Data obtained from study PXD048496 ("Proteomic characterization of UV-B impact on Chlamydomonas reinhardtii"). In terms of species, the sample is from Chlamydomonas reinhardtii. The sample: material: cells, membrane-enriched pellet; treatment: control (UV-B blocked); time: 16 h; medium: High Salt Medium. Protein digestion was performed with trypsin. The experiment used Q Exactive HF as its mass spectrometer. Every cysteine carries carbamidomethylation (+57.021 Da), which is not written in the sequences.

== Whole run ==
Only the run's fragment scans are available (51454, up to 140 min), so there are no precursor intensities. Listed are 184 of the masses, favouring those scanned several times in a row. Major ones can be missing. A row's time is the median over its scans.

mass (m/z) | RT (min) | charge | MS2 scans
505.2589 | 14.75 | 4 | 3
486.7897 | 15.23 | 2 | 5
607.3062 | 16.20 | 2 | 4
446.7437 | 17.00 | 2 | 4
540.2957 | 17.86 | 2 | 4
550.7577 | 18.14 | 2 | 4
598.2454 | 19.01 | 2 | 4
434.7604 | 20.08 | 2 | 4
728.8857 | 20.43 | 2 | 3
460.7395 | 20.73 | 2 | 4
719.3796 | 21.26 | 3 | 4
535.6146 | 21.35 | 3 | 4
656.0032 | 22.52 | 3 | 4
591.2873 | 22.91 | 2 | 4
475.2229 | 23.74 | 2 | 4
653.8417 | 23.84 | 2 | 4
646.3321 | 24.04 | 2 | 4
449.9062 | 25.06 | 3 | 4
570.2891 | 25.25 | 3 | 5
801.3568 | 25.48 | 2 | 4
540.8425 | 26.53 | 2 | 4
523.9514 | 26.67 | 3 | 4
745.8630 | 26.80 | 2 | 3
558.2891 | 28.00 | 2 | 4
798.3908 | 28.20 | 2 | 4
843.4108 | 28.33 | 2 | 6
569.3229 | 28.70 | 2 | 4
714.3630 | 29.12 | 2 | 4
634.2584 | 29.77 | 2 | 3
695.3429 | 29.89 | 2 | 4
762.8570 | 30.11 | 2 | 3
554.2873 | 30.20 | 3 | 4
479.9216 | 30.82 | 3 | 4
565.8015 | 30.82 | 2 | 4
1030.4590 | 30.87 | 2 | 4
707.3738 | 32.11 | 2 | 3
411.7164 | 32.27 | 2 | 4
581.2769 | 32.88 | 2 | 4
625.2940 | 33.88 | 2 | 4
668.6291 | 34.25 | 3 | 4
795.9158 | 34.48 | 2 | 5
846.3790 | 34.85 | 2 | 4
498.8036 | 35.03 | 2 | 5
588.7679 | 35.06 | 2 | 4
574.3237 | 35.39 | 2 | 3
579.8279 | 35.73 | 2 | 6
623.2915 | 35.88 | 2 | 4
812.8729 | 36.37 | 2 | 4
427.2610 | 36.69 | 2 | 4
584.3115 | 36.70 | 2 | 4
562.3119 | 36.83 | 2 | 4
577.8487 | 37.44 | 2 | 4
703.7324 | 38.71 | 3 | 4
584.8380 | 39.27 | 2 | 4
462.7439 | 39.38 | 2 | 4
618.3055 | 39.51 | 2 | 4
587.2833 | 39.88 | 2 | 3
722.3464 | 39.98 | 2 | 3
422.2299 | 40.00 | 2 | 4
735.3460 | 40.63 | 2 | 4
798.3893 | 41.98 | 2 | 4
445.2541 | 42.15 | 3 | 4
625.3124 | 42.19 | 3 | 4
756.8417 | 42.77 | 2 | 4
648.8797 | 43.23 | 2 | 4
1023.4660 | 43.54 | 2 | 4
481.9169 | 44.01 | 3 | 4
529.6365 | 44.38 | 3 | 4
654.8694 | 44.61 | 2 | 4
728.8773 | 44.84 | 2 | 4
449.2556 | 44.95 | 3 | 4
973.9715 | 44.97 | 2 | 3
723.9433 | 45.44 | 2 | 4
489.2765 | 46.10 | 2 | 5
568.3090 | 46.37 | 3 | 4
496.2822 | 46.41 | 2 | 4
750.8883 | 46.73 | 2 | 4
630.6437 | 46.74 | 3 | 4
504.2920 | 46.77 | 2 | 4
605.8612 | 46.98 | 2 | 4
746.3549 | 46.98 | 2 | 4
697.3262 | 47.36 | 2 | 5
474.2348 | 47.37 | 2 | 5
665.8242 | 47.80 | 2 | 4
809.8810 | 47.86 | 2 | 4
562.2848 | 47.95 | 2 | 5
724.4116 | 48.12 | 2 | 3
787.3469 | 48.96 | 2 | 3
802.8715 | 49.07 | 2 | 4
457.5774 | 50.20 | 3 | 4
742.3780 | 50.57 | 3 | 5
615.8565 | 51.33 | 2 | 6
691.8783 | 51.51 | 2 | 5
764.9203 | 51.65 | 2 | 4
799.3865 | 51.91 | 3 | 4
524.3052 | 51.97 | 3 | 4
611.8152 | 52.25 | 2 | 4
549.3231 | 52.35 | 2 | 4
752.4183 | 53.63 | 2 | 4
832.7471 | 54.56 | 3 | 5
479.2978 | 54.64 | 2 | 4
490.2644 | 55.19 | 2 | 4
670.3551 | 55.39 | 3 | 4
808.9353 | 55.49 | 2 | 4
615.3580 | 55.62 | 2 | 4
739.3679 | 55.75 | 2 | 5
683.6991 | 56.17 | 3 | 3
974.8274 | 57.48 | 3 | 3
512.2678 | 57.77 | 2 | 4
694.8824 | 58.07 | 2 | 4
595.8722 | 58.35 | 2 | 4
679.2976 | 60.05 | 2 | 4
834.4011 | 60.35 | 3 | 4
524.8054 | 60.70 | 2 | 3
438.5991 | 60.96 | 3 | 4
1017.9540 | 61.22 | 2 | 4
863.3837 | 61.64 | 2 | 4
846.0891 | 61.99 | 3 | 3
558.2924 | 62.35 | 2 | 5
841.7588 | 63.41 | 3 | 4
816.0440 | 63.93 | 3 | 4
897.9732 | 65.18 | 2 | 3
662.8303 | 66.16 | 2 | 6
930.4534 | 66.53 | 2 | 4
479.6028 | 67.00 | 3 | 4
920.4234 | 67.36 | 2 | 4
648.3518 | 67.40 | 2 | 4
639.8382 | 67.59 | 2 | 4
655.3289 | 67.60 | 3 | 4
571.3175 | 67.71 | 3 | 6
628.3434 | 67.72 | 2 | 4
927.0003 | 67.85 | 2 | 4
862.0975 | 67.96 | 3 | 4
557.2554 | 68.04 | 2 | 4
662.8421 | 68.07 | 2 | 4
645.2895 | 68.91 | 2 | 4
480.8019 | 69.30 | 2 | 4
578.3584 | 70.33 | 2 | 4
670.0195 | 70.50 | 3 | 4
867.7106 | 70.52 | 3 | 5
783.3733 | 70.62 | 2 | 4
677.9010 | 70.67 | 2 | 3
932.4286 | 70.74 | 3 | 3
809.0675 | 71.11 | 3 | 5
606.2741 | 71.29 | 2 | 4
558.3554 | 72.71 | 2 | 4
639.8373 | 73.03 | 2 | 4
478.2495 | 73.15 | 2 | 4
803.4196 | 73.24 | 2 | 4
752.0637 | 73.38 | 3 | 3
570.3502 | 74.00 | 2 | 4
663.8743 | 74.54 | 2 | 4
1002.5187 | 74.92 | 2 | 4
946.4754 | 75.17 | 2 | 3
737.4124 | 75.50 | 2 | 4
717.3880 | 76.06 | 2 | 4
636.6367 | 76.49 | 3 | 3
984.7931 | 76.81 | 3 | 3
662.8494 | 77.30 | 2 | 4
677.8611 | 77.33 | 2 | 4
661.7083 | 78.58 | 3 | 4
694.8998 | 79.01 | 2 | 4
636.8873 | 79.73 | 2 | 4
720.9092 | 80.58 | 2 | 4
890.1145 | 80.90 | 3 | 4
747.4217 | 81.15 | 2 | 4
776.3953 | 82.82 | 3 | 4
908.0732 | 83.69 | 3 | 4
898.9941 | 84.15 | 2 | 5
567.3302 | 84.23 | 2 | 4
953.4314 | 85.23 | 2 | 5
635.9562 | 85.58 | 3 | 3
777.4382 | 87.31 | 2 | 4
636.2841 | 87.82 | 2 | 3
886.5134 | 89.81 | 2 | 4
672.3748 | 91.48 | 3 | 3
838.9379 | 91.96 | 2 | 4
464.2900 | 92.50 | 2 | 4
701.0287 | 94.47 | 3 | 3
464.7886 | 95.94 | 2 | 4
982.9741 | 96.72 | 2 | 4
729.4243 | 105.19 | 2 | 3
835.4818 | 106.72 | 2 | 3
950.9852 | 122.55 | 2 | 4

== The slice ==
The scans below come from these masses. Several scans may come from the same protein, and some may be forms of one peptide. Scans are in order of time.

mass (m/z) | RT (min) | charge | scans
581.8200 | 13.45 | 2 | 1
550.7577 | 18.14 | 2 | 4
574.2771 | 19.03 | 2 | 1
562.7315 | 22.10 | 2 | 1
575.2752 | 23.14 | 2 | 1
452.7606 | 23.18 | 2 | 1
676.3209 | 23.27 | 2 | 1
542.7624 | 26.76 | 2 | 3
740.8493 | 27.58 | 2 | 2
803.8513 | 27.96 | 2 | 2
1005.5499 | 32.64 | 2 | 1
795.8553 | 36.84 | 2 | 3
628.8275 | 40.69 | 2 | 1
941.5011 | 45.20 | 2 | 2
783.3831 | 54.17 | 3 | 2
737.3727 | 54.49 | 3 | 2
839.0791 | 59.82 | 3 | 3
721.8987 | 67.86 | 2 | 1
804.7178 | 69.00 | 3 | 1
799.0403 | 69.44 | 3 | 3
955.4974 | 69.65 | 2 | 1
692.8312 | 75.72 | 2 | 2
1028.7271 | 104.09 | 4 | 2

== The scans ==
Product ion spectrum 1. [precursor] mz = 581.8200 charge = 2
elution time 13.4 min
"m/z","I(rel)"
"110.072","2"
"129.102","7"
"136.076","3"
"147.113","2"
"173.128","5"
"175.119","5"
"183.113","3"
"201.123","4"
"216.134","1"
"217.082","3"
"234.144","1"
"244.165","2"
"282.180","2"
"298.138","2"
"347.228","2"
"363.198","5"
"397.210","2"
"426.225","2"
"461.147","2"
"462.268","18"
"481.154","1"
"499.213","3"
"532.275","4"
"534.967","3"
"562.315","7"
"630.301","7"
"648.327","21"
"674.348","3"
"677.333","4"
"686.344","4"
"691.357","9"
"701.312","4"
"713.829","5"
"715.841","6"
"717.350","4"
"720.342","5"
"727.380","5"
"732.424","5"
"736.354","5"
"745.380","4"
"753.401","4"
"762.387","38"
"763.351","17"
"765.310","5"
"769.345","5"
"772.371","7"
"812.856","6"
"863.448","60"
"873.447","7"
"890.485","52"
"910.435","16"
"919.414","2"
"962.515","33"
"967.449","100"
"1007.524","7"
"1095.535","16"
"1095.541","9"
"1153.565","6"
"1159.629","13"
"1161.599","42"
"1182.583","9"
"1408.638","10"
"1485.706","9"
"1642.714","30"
Best candidate: VTVTAESQLSK
Probability: 99%
Could also be: none close
Fragment assignments:
863.448  y(8)
762.387  y(7)
962.515  y(9)
691.357  y(6)
129.102  y(1)-18
562.315  y(5)
173.128  a(2)
745.380  y(7)-17
201.123  b(2)
532.275  y(10)^2
674.348  y(6)-17
183.113  b(2)-18
347.228  y(3)
282.180  b(3)-18
147.113  y(1)
216.134  y(2)-18
234.144  y(2)

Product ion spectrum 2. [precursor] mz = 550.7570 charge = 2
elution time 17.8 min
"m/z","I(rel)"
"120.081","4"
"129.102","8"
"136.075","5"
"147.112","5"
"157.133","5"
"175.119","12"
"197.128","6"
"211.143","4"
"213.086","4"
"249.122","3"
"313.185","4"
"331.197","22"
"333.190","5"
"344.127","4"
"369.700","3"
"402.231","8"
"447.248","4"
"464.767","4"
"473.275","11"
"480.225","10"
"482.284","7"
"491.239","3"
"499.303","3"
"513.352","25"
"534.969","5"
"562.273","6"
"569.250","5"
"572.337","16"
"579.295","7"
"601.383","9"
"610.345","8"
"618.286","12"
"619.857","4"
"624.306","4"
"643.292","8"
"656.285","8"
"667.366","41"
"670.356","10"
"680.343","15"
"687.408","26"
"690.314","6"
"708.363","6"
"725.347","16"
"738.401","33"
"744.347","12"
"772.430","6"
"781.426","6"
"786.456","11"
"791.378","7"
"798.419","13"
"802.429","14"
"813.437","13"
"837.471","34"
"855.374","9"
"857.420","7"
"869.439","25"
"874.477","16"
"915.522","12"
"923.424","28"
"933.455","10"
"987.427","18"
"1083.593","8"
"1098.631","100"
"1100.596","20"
Best candidate: IDQTYM(ox)WK
Probability: 90%
Could also be: none close
Fragment assignments:
923.424  y(7)-64
987.427  y(7)
680.343  y(5)-64
744.347  y(5)
480.225  y(3)
855.374  y(6)-17
643.292  y(4)
129.102  y(1)-18
579.295  y(4)-64
333.190  y(2)
136.075  Imm-Y
147.112  y(1)

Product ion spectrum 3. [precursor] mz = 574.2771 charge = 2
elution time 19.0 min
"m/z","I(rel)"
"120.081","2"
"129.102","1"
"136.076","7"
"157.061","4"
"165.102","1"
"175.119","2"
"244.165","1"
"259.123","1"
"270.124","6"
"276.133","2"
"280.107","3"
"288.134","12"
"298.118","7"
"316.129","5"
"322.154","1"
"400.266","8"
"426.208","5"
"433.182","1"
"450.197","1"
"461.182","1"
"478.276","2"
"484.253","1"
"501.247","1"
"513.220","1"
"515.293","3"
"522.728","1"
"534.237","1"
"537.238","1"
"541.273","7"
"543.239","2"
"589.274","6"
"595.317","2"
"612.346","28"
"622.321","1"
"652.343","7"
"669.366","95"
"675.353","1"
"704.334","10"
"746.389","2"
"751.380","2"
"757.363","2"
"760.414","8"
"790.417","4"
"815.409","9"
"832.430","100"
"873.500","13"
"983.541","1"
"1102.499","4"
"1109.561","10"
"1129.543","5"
Best candidate: EWYGPDRPK
Probability: 90%
Could also be: none close
Fragment assignments:
832.430  y(7)
669.366  y(6)
612.346  y(5)
288.134  a(2)
815.409  y(7)-17
400.266  y(3)
652.343  y(6)-17
298.118  b(2)-18
136.076  Imm-Y
316.129  b(2)
426.208  GPDR internal
515.293  y(4)
595.317  y(5)-17
129.102  y(1)-18
244.165  y(2)
461.182  b(3)-18
501.247  y(8)-17^2

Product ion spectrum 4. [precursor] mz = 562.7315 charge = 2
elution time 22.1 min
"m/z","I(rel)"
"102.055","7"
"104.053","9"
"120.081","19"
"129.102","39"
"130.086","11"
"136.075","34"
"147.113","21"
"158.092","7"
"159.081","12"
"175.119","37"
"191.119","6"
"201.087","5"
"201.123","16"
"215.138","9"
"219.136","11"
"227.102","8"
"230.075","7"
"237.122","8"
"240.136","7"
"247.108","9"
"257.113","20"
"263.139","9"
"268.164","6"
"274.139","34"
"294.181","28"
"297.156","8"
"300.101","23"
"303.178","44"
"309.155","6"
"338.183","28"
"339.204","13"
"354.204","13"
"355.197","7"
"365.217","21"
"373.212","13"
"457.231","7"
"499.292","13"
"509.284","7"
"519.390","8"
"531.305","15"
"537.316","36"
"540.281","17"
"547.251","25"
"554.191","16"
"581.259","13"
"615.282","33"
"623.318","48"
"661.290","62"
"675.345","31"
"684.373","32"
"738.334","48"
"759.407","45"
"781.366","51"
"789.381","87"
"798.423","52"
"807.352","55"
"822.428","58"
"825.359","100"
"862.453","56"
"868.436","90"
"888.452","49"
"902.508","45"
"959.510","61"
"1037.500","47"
Best candidate: (pyro)-QGMSDEEAFK
Probability: 99%
Could also be: none close
Fragment assignments:
825.359  y(7)
807.352  y(7)-18
738.334  y(6)
129.102  y(1)-18
294.181  y(2)
300.101  b(3)
147.113  y(1)
365.217  y(3)
120.081  Imm-F
130.086  y(1)-17
104.053  Imm-M
102.055  Imm-E

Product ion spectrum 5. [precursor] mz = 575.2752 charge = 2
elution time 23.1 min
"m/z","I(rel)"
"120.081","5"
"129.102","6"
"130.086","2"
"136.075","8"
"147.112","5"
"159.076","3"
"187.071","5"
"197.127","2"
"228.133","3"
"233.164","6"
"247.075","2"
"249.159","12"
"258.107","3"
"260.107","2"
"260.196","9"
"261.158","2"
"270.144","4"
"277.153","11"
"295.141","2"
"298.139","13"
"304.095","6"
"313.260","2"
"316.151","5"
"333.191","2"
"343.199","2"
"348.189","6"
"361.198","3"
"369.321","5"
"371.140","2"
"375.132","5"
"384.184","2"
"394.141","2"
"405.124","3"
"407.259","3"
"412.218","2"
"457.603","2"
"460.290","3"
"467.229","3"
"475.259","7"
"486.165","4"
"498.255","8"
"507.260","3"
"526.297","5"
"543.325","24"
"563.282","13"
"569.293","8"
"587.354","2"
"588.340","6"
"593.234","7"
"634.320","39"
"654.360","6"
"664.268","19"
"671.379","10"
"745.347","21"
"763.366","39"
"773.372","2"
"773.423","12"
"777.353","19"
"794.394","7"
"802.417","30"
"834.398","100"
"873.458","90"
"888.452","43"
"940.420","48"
Best candidate: DSIAEAGMDIK
Probability: 99%
Could also be: none close
Fragment assignments:
834.398  y(8)
634.320  y(6)
763.366  y(7)
745.347  y(7)-18
298.139  b(3)-18
563.282  y(5)
260.196  y(2)
129.102  y(1)-18
304.095  GMD internal
316.151  b(3)
375.132  AGMD internal
147.112  y(1)
258.107  EAG internal
130.086  y(1)-17
260.107  AGM internal

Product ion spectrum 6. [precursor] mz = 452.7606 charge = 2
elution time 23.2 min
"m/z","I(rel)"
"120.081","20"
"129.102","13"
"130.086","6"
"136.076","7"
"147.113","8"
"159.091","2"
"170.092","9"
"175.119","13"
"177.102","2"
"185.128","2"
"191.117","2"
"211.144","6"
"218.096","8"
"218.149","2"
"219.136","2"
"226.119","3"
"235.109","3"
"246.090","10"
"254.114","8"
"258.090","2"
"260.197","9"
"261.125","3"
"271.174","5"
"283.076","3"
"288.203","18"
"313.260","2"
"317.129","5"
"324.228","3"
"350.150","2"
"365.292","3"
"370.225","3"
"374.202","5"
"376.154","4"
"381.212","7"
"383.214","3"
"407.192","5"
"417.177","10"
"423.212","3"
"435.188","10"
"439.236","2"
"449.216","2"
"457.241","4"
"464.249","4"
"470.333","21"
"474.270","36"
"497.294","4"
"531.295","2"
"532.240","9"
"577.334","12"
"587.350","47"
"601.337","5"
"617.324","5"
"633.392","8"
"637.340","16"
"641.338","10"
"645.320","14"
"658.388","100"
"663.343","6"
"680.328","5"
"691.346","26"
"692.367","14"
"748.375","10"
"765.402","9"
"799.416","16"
Best candidate: (fo)-DKYPLLK
Probability: 80%
Could also be: none close
Fragment assignments:
470.333  y(4)
645.320  b(5)
129.102  y(1)-18
435.188  b(3)
417.177  b(3)-18
260.197  y(2)
532.240  b(4)
254.114  b(2)-18
147.113  y(1)
633.392  y(5)
136.076  Imm-Y
130.086  y(1)-17
407.192  a(3)
617.324  a(5)

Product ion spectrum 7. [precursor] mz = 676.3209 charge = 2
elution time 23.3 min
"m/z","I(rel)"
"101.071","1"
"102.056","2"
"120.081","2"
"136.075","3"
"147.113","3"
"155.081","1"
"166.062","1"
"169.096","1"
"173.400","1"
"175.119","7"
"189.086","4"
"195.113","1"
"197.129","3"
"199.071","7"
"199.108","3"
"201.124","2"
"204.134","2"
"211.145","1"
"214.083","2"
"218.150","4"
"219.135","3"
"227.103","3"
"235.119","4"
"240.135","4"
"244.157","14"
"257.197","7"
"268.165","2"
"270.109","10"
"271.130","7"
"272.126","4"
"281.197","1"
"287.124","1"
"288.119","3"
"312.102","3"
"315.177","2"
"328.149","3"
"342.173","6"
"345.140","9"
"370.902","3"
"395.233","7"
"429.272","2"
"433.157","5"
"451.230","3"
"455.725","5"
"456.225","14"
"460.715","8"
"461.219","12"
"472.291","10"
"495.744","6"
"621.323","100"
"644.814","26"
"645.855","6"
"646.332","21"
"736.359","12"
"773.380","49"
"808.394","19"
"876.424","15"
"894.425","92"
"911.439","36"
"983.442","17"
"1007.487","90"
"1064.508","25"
Best candidate: DTAGLSADPETFK
Probability: 99%
Could also be: none close
Fragment assignments:
621.323  y(5)
894.425  y(8)
1007.487  y(9)
1064.508  y(10)
876.424  y(8)-18
736.359  y(6)
270.109  b(3)-18
345.140  b(4)
395.233  y(3)
199.071  b(2)-18
495.744  y(9)-17^2
189.086  a(2)
147.113  y(1)
328.149  PET internal
288.119  b(3)
199.108  PE-28 internal
227.103  PE internal
201.124  LS internal
120.081  Imm-F
102.056  Imm-E

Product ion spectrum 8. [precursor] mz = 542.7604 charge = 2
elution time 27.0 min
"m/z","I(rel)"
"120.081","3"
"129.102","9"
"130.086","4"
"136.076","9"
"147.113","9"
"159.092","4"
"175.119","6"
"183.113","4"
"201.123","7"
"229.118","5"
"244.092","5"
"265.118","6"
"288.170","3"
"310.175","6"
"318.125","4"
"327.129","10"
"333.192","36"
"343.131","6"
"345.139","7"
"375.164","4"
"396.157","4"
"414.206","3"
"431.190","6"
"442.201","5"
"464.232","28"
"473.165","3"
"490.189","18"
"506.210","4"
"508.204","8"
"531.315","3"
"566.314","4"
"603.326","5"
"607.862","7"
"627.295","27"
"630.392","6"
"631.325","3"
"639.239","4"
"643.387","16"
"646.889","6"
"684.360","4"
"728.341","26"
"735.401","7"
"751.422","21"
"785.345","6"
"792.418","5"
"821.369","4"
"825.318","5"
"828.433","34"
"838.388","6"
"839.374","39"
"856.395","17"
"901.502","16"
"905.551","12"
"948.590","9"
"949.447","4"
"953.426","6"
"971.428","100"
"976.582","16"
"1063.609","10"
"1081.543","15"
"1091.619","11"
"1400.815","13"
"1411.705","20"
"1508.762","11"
Relative to scan 2, this peptide measures about 15.99 Da lighter. Shared peaks include that scan's y(1) and y(2). Moved by the same mass: scan 2's y(3) to 464.232, y(4) to 627.295, y(5) to 728.341, y(7) to 971.428.
Best candidate: IDQTYMWK
Probability: 99%
Could also be: none close
Fragment assignments:
971.428  y(7)
839.374  y(6)-17
333.192  y(2)
464.232  y(3)
627.295  y(4)
728.341  y(5)
856.395  y(6)
327.129  DQT-18 internal
136.076  Imm-Y
129.102  y(1)-18
147.113  y(1)
508.204  DQTY internal
201.123  a(2)
345.139  DQT internal
265.118  TY internal
838.388  y(6)-18
953.426  y(7)-18
229.118  b(2)
244.092  DQ internal
318.125  MW internal
130.086  y(1)-17
396.157  TYM internal
159.092  Imm-W

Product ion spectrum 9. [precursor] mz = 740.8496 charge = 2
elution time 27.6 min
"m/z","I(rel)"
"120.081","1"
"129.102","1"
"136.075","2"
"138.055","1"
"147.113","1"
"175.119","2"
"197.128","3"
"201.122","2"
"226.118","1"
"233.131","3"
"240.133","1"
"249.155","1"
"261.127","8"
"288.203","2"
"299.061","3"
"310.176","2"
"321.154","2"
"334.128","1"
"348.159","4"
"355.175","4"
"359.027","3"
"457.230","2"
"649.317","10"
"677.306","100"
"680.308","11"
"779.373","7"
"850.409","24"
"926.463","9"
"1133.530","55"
Best candidate: M(ox)LSPWAVQSCTGK
Probability: 99%
Could also be: none close
Fragment assignments:
1133.530  y(10)
850.409  y(8)
680.308  y(6)
261.127  b(2)
779.373  y(7)
355.175  PWA internal
348.159  b(3)
233.131  a(2)
197.128  b(2)-64
201.122  LS internal
147.113  y(1)
129.102  y(1)-18

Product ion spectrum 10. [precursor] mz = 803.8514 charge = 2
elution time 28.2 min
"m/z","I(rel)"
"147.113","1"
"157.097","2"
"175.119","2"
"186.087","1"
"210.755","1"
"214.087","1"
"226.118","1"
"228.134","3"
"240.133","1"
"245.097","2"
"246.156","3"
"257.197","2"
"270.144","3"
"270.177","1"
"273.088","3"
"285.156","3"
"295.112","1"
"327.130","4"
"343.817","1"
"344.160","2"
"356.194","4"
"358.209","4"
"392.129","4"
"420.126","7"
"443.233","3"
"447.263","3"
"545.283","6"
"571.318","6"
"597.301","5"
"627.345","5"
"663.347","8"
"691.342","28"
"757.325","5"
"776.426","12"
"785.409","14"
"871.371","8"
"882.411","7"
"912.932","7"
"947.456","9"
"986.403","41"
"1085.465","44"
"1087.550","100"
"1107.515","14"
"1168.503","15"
Best candidate: GVAFM(ox)VDNCSYTAR
Probability: 99%
Could also be: none close
Fragment assignments:
1085.465  y(9)
986.403  y(8)
1168.503  y(10)-64
871.371  y(7)
757.325  y(6)
597.301  y(5)
228.134  b(3)
246.156  y(2)
175.119  y(1)
157.097  b(2)
Likely co-fragmented peptide: NAVAVLEAPNPTAPGGK/2 at m/z 803.43, with y(1) 147.113, b(2) 186.087, b(3) 285.156, b(4) 356.194, y(4) 358.209, y(7) 627.345

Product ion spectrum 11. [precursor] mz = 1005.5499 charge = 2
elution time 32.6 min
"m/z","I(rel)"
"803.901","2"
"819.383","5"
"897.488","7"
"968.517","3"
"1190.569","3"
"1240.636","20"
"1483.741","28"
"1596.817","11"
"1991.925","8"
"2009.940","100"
Best candidate: KVSVIGWGSQAPAQAQNLR
Probability: 90%
Could also be: none close
Fragment assignments:
1483.741  y(14)
1240.636  y(12)
1596.817  y(15)
897.488  y(8)
968.517  y(9)

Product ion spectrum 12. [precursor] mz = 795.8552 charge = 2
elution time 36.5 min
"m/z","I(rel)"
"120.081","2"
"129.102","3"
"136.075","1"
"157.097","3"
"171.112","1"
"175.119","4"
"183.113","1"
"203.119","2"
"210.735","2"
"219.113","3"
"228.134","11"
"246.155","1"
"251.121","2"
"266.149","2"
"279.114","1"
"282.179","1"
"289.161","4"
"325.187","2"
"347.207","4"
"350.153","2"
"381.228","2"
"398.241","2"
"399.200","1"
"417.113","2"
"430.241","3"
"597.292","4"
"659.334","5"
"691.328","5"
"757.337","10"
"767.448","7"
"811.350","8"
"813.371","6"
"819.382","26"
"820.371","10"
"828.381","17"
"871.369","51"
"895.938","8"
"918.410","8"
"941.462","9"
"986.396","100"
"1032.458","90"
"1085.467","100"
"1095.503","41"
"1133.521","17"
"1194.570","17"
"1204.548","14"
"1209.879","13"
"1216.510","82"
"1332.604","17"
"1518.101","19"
Relative to scan 10, this peptide measures about 15.99 Da lighter. Shared peaks include that scan's b(3), y(1), y(2), y(5), y(6), y(7), y(8) and y(9).
Best candidate: GVAFMVDNCSYTAR
Probability: 99%
Could also be: none close
Fragment assignments:
1085.467  y(9)
986.396  y(8)
1216.510  y(10)
871.369  y(7)
228.134  b(3)
757.337  y(6)
597.292  y(5)
175.119  y(1)
347.207  y(3)
129.102  a(2)
157.097  b(2)
219.113  AF internal
120.081  Imm-F
350.153  AFM internal
251.121  FM-28 internal
279.114  FM internal
136.075  Imm-Y
171.112  VA internal
246.155  y(2)

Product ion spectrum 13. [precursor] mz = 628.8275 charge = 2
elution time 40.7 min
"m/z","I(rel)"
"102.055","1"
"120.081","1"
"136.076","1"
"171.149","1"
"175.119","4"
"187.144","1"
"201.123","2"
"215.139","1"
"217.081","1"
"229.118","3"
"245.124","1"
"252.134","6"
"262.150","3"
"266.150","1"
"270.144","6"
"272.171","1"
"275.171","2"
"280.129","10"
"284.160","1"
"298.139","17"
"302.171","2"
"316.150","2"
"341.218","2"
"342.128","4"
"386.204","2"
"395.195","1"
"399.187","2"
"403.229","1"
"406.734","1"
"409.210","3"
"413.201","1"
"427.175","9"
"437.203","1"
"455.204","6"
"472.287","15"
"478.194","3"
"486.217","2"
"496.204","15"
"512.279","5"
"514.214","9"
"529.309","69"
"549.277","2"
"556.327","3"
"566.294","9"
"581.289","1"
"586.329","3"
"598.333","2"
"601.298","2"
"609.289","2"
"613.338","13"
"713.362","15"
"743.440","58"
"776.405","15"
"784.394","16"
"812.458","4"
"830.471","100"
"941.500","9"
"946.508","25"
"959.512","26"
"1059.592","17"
Best candidate: (pyro)-QSVESITGPISR
Probability: 99%
Could also be: none close
Fragment assignments:
830.471  y(8)
529.309  y(5)
743.440  y(7)
959.512  y(9)
298.139  b(3)
496.204  b(5)-18
472.287  y(4)
280.129  b(3)-18
514.214  b(5)
941.500  y(9)-18
270.144  a(3)
512.279  y(5)-17
812.458  y(8)-18
175.119  y(1)
229.118  VE internal
262.150  y(2)
302.171  SIT internal
609.289  b(6)-18
201.123  SI internal
486.217  a(5)
316.150  SVE internal
102.055  Imm-E
284.160  SIT-18 internal
215.139  IT internal
217.081  ES internal
406.734  y(8)-18^2
245.124  y(2)-17
187.144  IT-28 internal

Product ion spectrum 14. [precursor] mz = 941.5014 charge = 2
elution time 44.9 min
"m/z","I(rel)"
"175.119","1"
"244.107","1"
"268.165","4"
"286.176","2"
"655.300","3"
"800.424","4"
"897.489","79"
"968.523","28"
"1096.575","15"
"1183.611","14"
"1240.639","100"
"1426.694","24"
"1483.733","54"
Relative to scan 11, this peptide measures about 128.10 Da lighter. Shared peaks include that scan's y(8), y(9), y(12) and y(14).
Best candidate: VSVIGWGSQAPAQAQNLR
Probability: 99%
Could also be: none close
Fragment assignments:
1240.639  y(12)
897.489  y(8)
1483.733  y(14)
968.523  y(9)
1426.694  y(13)
1096.575  y(10)
1183.611  y(11)
800.424  y(7)
268.165  b(3)-18
286.176  b(3)
244.107  GW internal
175.119  y(1)

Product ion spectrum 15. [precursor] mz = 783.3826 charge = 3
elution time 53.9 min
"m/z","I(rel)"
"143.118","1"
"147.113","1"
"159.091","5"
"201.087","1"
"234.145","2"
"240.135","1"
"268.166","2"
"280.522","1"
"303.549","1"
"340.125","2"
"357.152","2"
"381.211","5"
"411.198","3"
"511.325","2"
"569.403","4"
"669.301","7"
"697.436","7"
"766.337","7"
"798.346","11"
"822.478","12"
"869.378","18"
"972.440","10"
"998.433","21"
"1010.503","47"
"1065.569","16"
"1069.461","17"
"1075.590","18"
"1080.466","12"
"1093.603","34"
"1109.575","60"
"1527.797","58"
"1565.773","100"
Best candidate: VAIGLRPDSPSWAEAEACGFSK
Probability: 90%
Could also be: none close
Fragment assignments:
1093.603  b(11)
998.433  y(9)
869.378  y(8)
1075.590  b(11)-18
1069.461  y(10)
822.478  b(8)
798.346  y(7)
669.301  y(6)
159.091  Imm-W
381.211  y(3)
234.145  y(2)
143.118  a(2)
147.113  y(1)

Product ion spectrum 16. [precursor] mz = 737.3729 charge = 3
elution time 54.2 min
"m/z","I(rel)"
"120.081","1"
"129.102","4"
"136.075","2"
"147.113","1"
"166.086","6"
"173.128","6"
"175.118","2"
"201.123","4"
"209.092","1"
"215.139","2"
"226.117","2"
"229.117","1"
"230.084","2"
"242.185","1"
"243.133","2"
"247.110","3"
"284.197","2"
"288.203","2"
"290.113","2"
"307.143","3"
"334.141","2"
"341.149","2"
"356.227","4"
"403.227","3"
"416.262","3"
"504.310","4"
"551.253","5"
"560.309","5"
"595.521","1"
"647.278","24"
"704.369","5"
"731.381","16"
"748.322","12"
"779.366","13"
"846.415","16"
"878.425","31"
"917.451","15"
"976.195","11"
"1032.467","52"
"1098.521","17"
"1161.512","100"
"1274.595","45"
Best candidate: no peptide assigned
Seems to contain ions of: SIIEDADWEQLR/2 at m/z 737.86, with y(1) 175.118, b(2) 201.123, y(2) 288.203, y(3) 416.262, y(5) 731.381, y(6) 846.415, y(7) 917.451, y(9) 1161.512, y(10) 1274.595

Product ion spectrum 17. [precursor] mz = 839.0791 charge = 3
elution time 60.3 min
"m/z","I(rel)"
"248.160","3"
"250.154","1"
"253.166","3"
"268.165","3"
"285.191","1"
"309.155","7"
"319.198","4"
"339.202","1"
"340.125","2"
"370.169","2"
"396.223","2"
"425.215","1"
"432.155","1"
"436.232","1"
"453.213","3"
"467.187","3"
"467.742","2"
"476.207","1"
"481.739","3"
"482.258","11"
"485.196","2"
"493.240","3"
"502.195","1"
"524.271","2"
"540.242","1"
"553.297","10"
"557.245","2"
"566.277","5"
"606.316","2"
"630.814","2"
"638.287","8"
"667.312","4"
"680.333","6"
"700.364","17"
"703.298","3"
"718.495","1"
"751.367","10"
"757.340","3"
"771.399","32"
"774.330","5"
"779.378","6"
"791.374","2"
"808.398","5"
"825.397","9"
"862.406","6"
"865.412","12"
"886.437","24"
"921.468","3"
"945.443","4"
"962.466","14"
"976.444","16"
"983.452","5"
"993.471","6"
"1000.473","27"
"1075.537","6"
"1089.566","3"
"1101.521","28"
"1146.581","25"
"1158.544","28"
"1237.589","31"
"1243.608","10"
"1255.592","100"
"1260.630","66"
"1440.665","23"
Best candidate: GPLQNLSDHLANPGTNN(deam)AFAYATK
Probability: 95%
Could also be: none close
Fragment assignments:
1255.592  y(12)
1260.630  b(12)
771.399  y(7)
1237.589  y(12)-18
1158.544  y(11)
1101.521  y(10)
1000.473  y(9)
1146.581  b(11)
886.437  y(8)
1440.665  y(14)
700.364  y(6)
962.466  b(9)
482.258  y(4)
553.297  y(5)
1243.608  b(12)-17
825.397  b(8)
1075.537  b(10)
983.452  y(9)-17
945.443  b(9)-17
319.198  y(3)
453.213  AFAY internal
248.160  y(2)
268.165  b(3)
481.739  b(9)^2
493.240  b(5)-17
606.316  b(6)-17
370.169  NPGT internal
630.814  b(12)^2
485.196  PGTNN(deam) internal
340.125  SDH internal
396.223  b(4)
339.202  PLQ internal
250.154  b(3)-18
436.232  HLAN internal

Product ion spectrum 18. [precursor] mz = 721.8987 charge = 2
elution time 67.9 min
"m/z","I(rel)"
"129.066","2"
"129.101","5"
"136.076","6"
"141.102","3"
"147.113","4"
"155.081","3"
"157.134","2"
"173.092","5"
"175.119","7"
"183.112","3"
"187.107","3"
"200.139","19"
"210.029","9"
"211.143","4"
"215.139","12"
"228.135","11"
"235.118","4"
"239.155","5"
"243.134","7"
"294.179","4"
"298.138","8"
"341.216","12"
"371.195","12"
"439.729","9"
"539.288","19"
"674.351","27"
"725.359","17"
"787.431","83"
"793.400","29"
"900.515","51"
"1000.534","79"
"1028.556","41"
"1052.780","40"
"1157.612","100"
Best candidate: TAIEQLLEVEAAR
Probability: 99%
Could also be: none close
Fragment assignments:
1157.612  y(10)
787.431  y(7)
900.515  y(8)
674.351  y(6)
371.195  IEQ internal
215.139  IE-28 internal
243.134  IE internal
175.119  y(1)
173.092  b(2)
155.081  b(2)-18

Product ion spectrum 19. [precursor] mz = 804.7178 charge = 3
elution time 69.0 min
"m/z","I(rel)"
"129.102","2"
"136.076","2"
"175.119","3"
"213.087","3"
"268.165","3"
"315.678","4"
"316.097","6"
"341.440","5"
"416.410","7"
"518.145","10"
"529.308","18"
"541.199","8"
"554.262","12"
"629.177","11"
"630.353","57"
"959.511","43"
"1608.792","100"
Compared with scan 13, this peptide measures about 1155.49 Da heavier. The peaks in common include that scan's y(1), y(5) and y(9).
Best candidate: QGM(ox)SDEEAFKQSVESITGPISR
Probability: 60%
Could also be: none close
Fragment assignments:
630.353  y(6)
959.511  y(9)
529.308  y(5)
316.097  b(3)-17
315.678  y(6)^2
268.165  GPI internal
175.119  y(1)

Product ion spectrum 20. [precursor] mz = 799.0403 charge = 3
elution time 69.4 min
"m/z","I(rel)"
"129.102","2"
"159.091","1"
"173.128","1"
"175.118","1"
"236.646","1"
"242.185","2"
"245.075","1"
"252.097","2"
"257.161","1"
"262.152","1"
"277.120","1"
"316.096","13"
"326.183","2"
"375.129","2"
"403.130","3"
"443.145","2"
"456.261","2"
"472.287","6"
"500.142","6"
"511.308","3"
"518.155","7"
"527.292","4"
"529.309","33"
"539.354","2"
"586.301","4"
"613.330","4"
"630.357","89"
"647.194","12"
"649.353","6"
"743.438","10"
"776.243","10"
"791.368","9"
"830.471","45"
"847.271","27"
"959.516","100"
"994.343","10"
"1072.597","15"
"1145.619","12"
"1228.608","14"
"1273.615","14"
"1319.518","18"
Relative to scan 13, this peptide measures about 1138.46 Da heavier. The peaks in common include scan 13's y(1), y(2), y(4), y(5), y(7), y(8) and y(9).
Best candidate: (pyro)-QGM(ox)SDEEAFKQSVESITGPISR
Probability: 99%
Could also be: none close
Fragment assignments:
959.516  y(9)
630.357  y(6)
830.471  y(8)
529.309  y(5)
847.271  b(8)
1319.518  b(12)-18
316.096  b(3)
647.194  b(6)
1145.619  y(11)
776.243  b(7)
994.343  b(9)
743.438  y(7)
518.155  b(5)
472.287  y(4)
500.142  b(5)-18
613.330  y(6)-17
403.130  b(4)
252.097  b(3)-64
236.646  y(4)^2
175.118  y(1)
262.152  y(2)
245.075  DE internal
257.161  KQ internal

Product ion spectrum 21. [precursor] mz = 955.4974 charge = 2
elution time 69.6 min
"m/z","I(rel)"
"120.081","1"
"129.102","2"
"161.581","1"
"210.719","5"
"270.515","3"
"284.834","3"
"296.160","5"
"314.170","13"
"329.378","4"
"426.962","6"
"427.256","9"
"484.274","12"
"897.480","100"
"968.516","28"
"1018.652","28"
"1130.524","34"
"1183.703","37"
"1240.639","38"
Best candidate: (fo)-VSVIGWGSQAPAQAQNLR
Probability: 40%
Could also be: none close
Fragment assignments:
897.480  y(8)
1240.639  y(12)
968.516  y(9)
314.170  b(3)
484.274  b(5)
427.256  b(4)
296.160  b(3)-18

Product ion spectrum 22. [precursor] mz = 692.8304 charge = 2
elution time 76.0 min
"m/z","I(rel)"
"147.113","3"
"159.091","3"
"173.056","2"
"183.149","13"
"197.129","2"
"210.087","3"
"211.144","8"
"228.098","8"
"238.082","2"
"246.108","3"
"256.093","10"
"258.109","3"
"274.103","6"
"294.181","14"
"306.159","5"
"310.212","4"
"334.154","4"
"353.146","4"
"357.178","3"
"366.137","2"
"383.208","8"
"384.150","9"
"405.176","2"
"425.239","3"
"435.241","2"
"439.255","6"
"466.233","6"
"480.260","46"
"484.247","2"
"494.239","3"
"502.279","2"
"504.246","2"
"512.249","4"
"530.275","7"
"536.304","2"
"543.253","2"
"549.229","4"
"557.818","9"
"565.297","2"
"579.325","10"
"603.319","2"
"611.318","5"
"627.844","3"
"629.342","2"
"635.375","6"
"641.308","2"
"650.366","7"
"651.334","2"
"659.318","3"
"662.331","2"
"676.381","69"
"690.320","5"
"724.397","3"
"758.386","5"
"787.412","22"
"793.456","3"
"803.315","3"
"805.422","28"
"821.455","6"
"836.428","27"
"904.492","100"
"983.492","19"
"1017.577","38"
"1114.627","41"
Best candidate: (fo)-SGTQFGEAVWFK
Probability: 85%
Could also be: none close
Fragment assignments:
480.260  y(3)
836.428  y(7)
983.492  y(8)
294.181  y(2)
256.093  b(3)-18
579.325  y(4)
384.150  b(4)-18
650.366  y(5)
274.103  b(3)
549.229  b(5)
147.113  y(1)
357.178  GEAV internal
258.109  GEA internal
159.091  Imm-W
246.108  a(3)
405.176  FGEA internal
173.056  b(2)

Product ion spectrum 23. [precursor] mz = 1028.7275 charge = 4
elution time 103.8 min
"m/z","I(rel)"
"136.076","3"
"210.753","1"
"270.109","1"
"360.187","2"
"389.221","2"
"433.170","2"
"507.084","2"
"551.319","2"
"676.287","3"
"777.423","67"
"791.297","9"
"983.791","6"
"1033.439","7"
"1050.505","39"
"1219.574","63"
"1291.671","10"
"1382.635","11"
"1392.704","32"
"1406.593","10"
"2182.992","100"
Best candidate: FLGPFSEGDTPAYLTGEFPGDYGWDTAGLSADPETFKR
Probability: 60%
Could also be: none close
Fragment assignments:
2182.992  y(20)
777.423  y(6)
1219.574  b(12)
1050.505  y(9)
1392.704  y(13)
1382.635  b(13)
1291.671  y(12)
136.076  Imm-Y
551.319  y(4)
389.221  y(6)^2
433.170  PGDY internal
270.109  PGD internal

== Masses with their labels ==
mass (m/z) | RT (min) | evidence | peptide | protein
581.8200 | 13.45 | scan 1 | VTVTAESQLSK | Large ribosomal subunit protein eL22 (A8JI94)
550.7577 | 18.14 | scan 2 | IDQTYM(ox)WK | Acetohydroxy-acid reductoisomerase (A8IAT4)
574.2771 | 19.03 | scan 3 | EWYGPDRPK | cabII-2
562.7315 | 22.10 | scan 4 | (pyro)-QGMSDEEAFK | Acetohydroxy-acid reductoisomerase (A8IAT4)
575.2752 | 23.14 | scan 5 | DSIAEAGMDIK | Acetohydroxy-acid reductoisomerase (A8IAT4)
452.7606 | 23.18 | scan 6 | (fo)-DKYPLLK (uncertain) | Acetohydroxy-acid reductoisomerase (A8IAT4), if the peptide is right
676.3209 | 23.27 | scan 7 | DTAGLSADPETFK | cabII-2
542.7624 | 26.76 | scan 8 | IDQTYMWK | Acetohydroxy-acid reductoisomerase (A8IAT4)
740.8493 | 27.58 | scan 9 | M(ox)LSPWAVQSCTGK | Pherophorin domain-containing protein (A0A2K3CPL3)
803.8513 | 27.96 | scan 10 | GVAFM(ox)VDNCSYTAR | Acetohydroxy-acid reductoisomerase (A8IAT4)
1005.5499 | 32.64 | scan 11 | KVSVIGWGSQAPAQAQNLR | Acetohydroxy-acid reductoisomerase (A8IAT4)
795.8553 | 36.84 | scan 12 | GVAFMVDNCSYTAR | Acetohydroxy-acid reductoisomerase (A8IAT4)
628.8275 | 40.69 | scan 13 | (pyro)-QSVESITGPISR | Acetohydroxy-acid reductoisomerase (A8IAT4)
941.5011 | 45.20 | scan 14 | VSVIGWGSQAPAQAQNLR | Acetohydroxy-acid reductoisomerase (A8IAT4)
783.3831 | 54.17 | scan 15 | VAIGLRPDSPSWAEAEACGFSK | Acetohydroxy-acid reductoisomerase (A8IAT4)
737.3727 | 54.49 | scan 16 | unknown | -
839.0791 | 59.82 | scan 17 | GPLQNLSDHLANPGTNN(deam)AFAYATK | a variant or close relative of cabII-2
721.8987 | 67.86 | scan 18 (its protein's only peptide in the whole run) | TAIEQLLEVEAAR | diphthine methyl ester synthase (A0A2K3DRT9) (rests on one peptide)
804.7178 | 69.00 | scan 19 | QGM(ox)SDEEAFKQSVESITGPISR (uncertain) | Acetohydroxy-acid reductoisomerase (A8IAT4), if the peptide is right
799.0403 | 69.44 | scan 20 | (pyro)-QGM(ox)SDEEAFKQSVESITGPISR | Acetohydroxy-acid reductoisomerase (A8IAT4)
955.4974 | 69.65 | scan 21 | (fo)-VSVIGWGSQAPAQAQNLR (only a guess) | Acetohydroxy-acid reductoisomerase (A8IAT4), if the peptide is right
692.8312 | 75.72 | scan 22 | (fo)-SGTQFGEAVWFK | a variant or close relative of cabII-2
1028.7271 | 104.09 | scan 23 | FLGPFSEGDTPAYLTGEFPGDYGWDTAGLSADPETFKR (uncertain) | cabII-2, if the peptide is right

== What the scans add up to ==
- Scans 2, 4, 5, 8, 10, 11, 12, 13, 14, 15 and 20: 9 peptides of Acetohydroxy-acid reductoisomerase (CHLRE_10g434750v5, A8IAT4). These scans cover residues 83-134, 297-318, 386-393 and 458-471 of its 555 residues. Scans 6, 19 and 21 may belong here too.
- Scans 3, 7, 17 and 22: 4 peptides of Chlorophyll a-b binding protein, chloroplastic (cabII-2, Q9AXF6) or of its close relatives. Scan 23 may belong here too.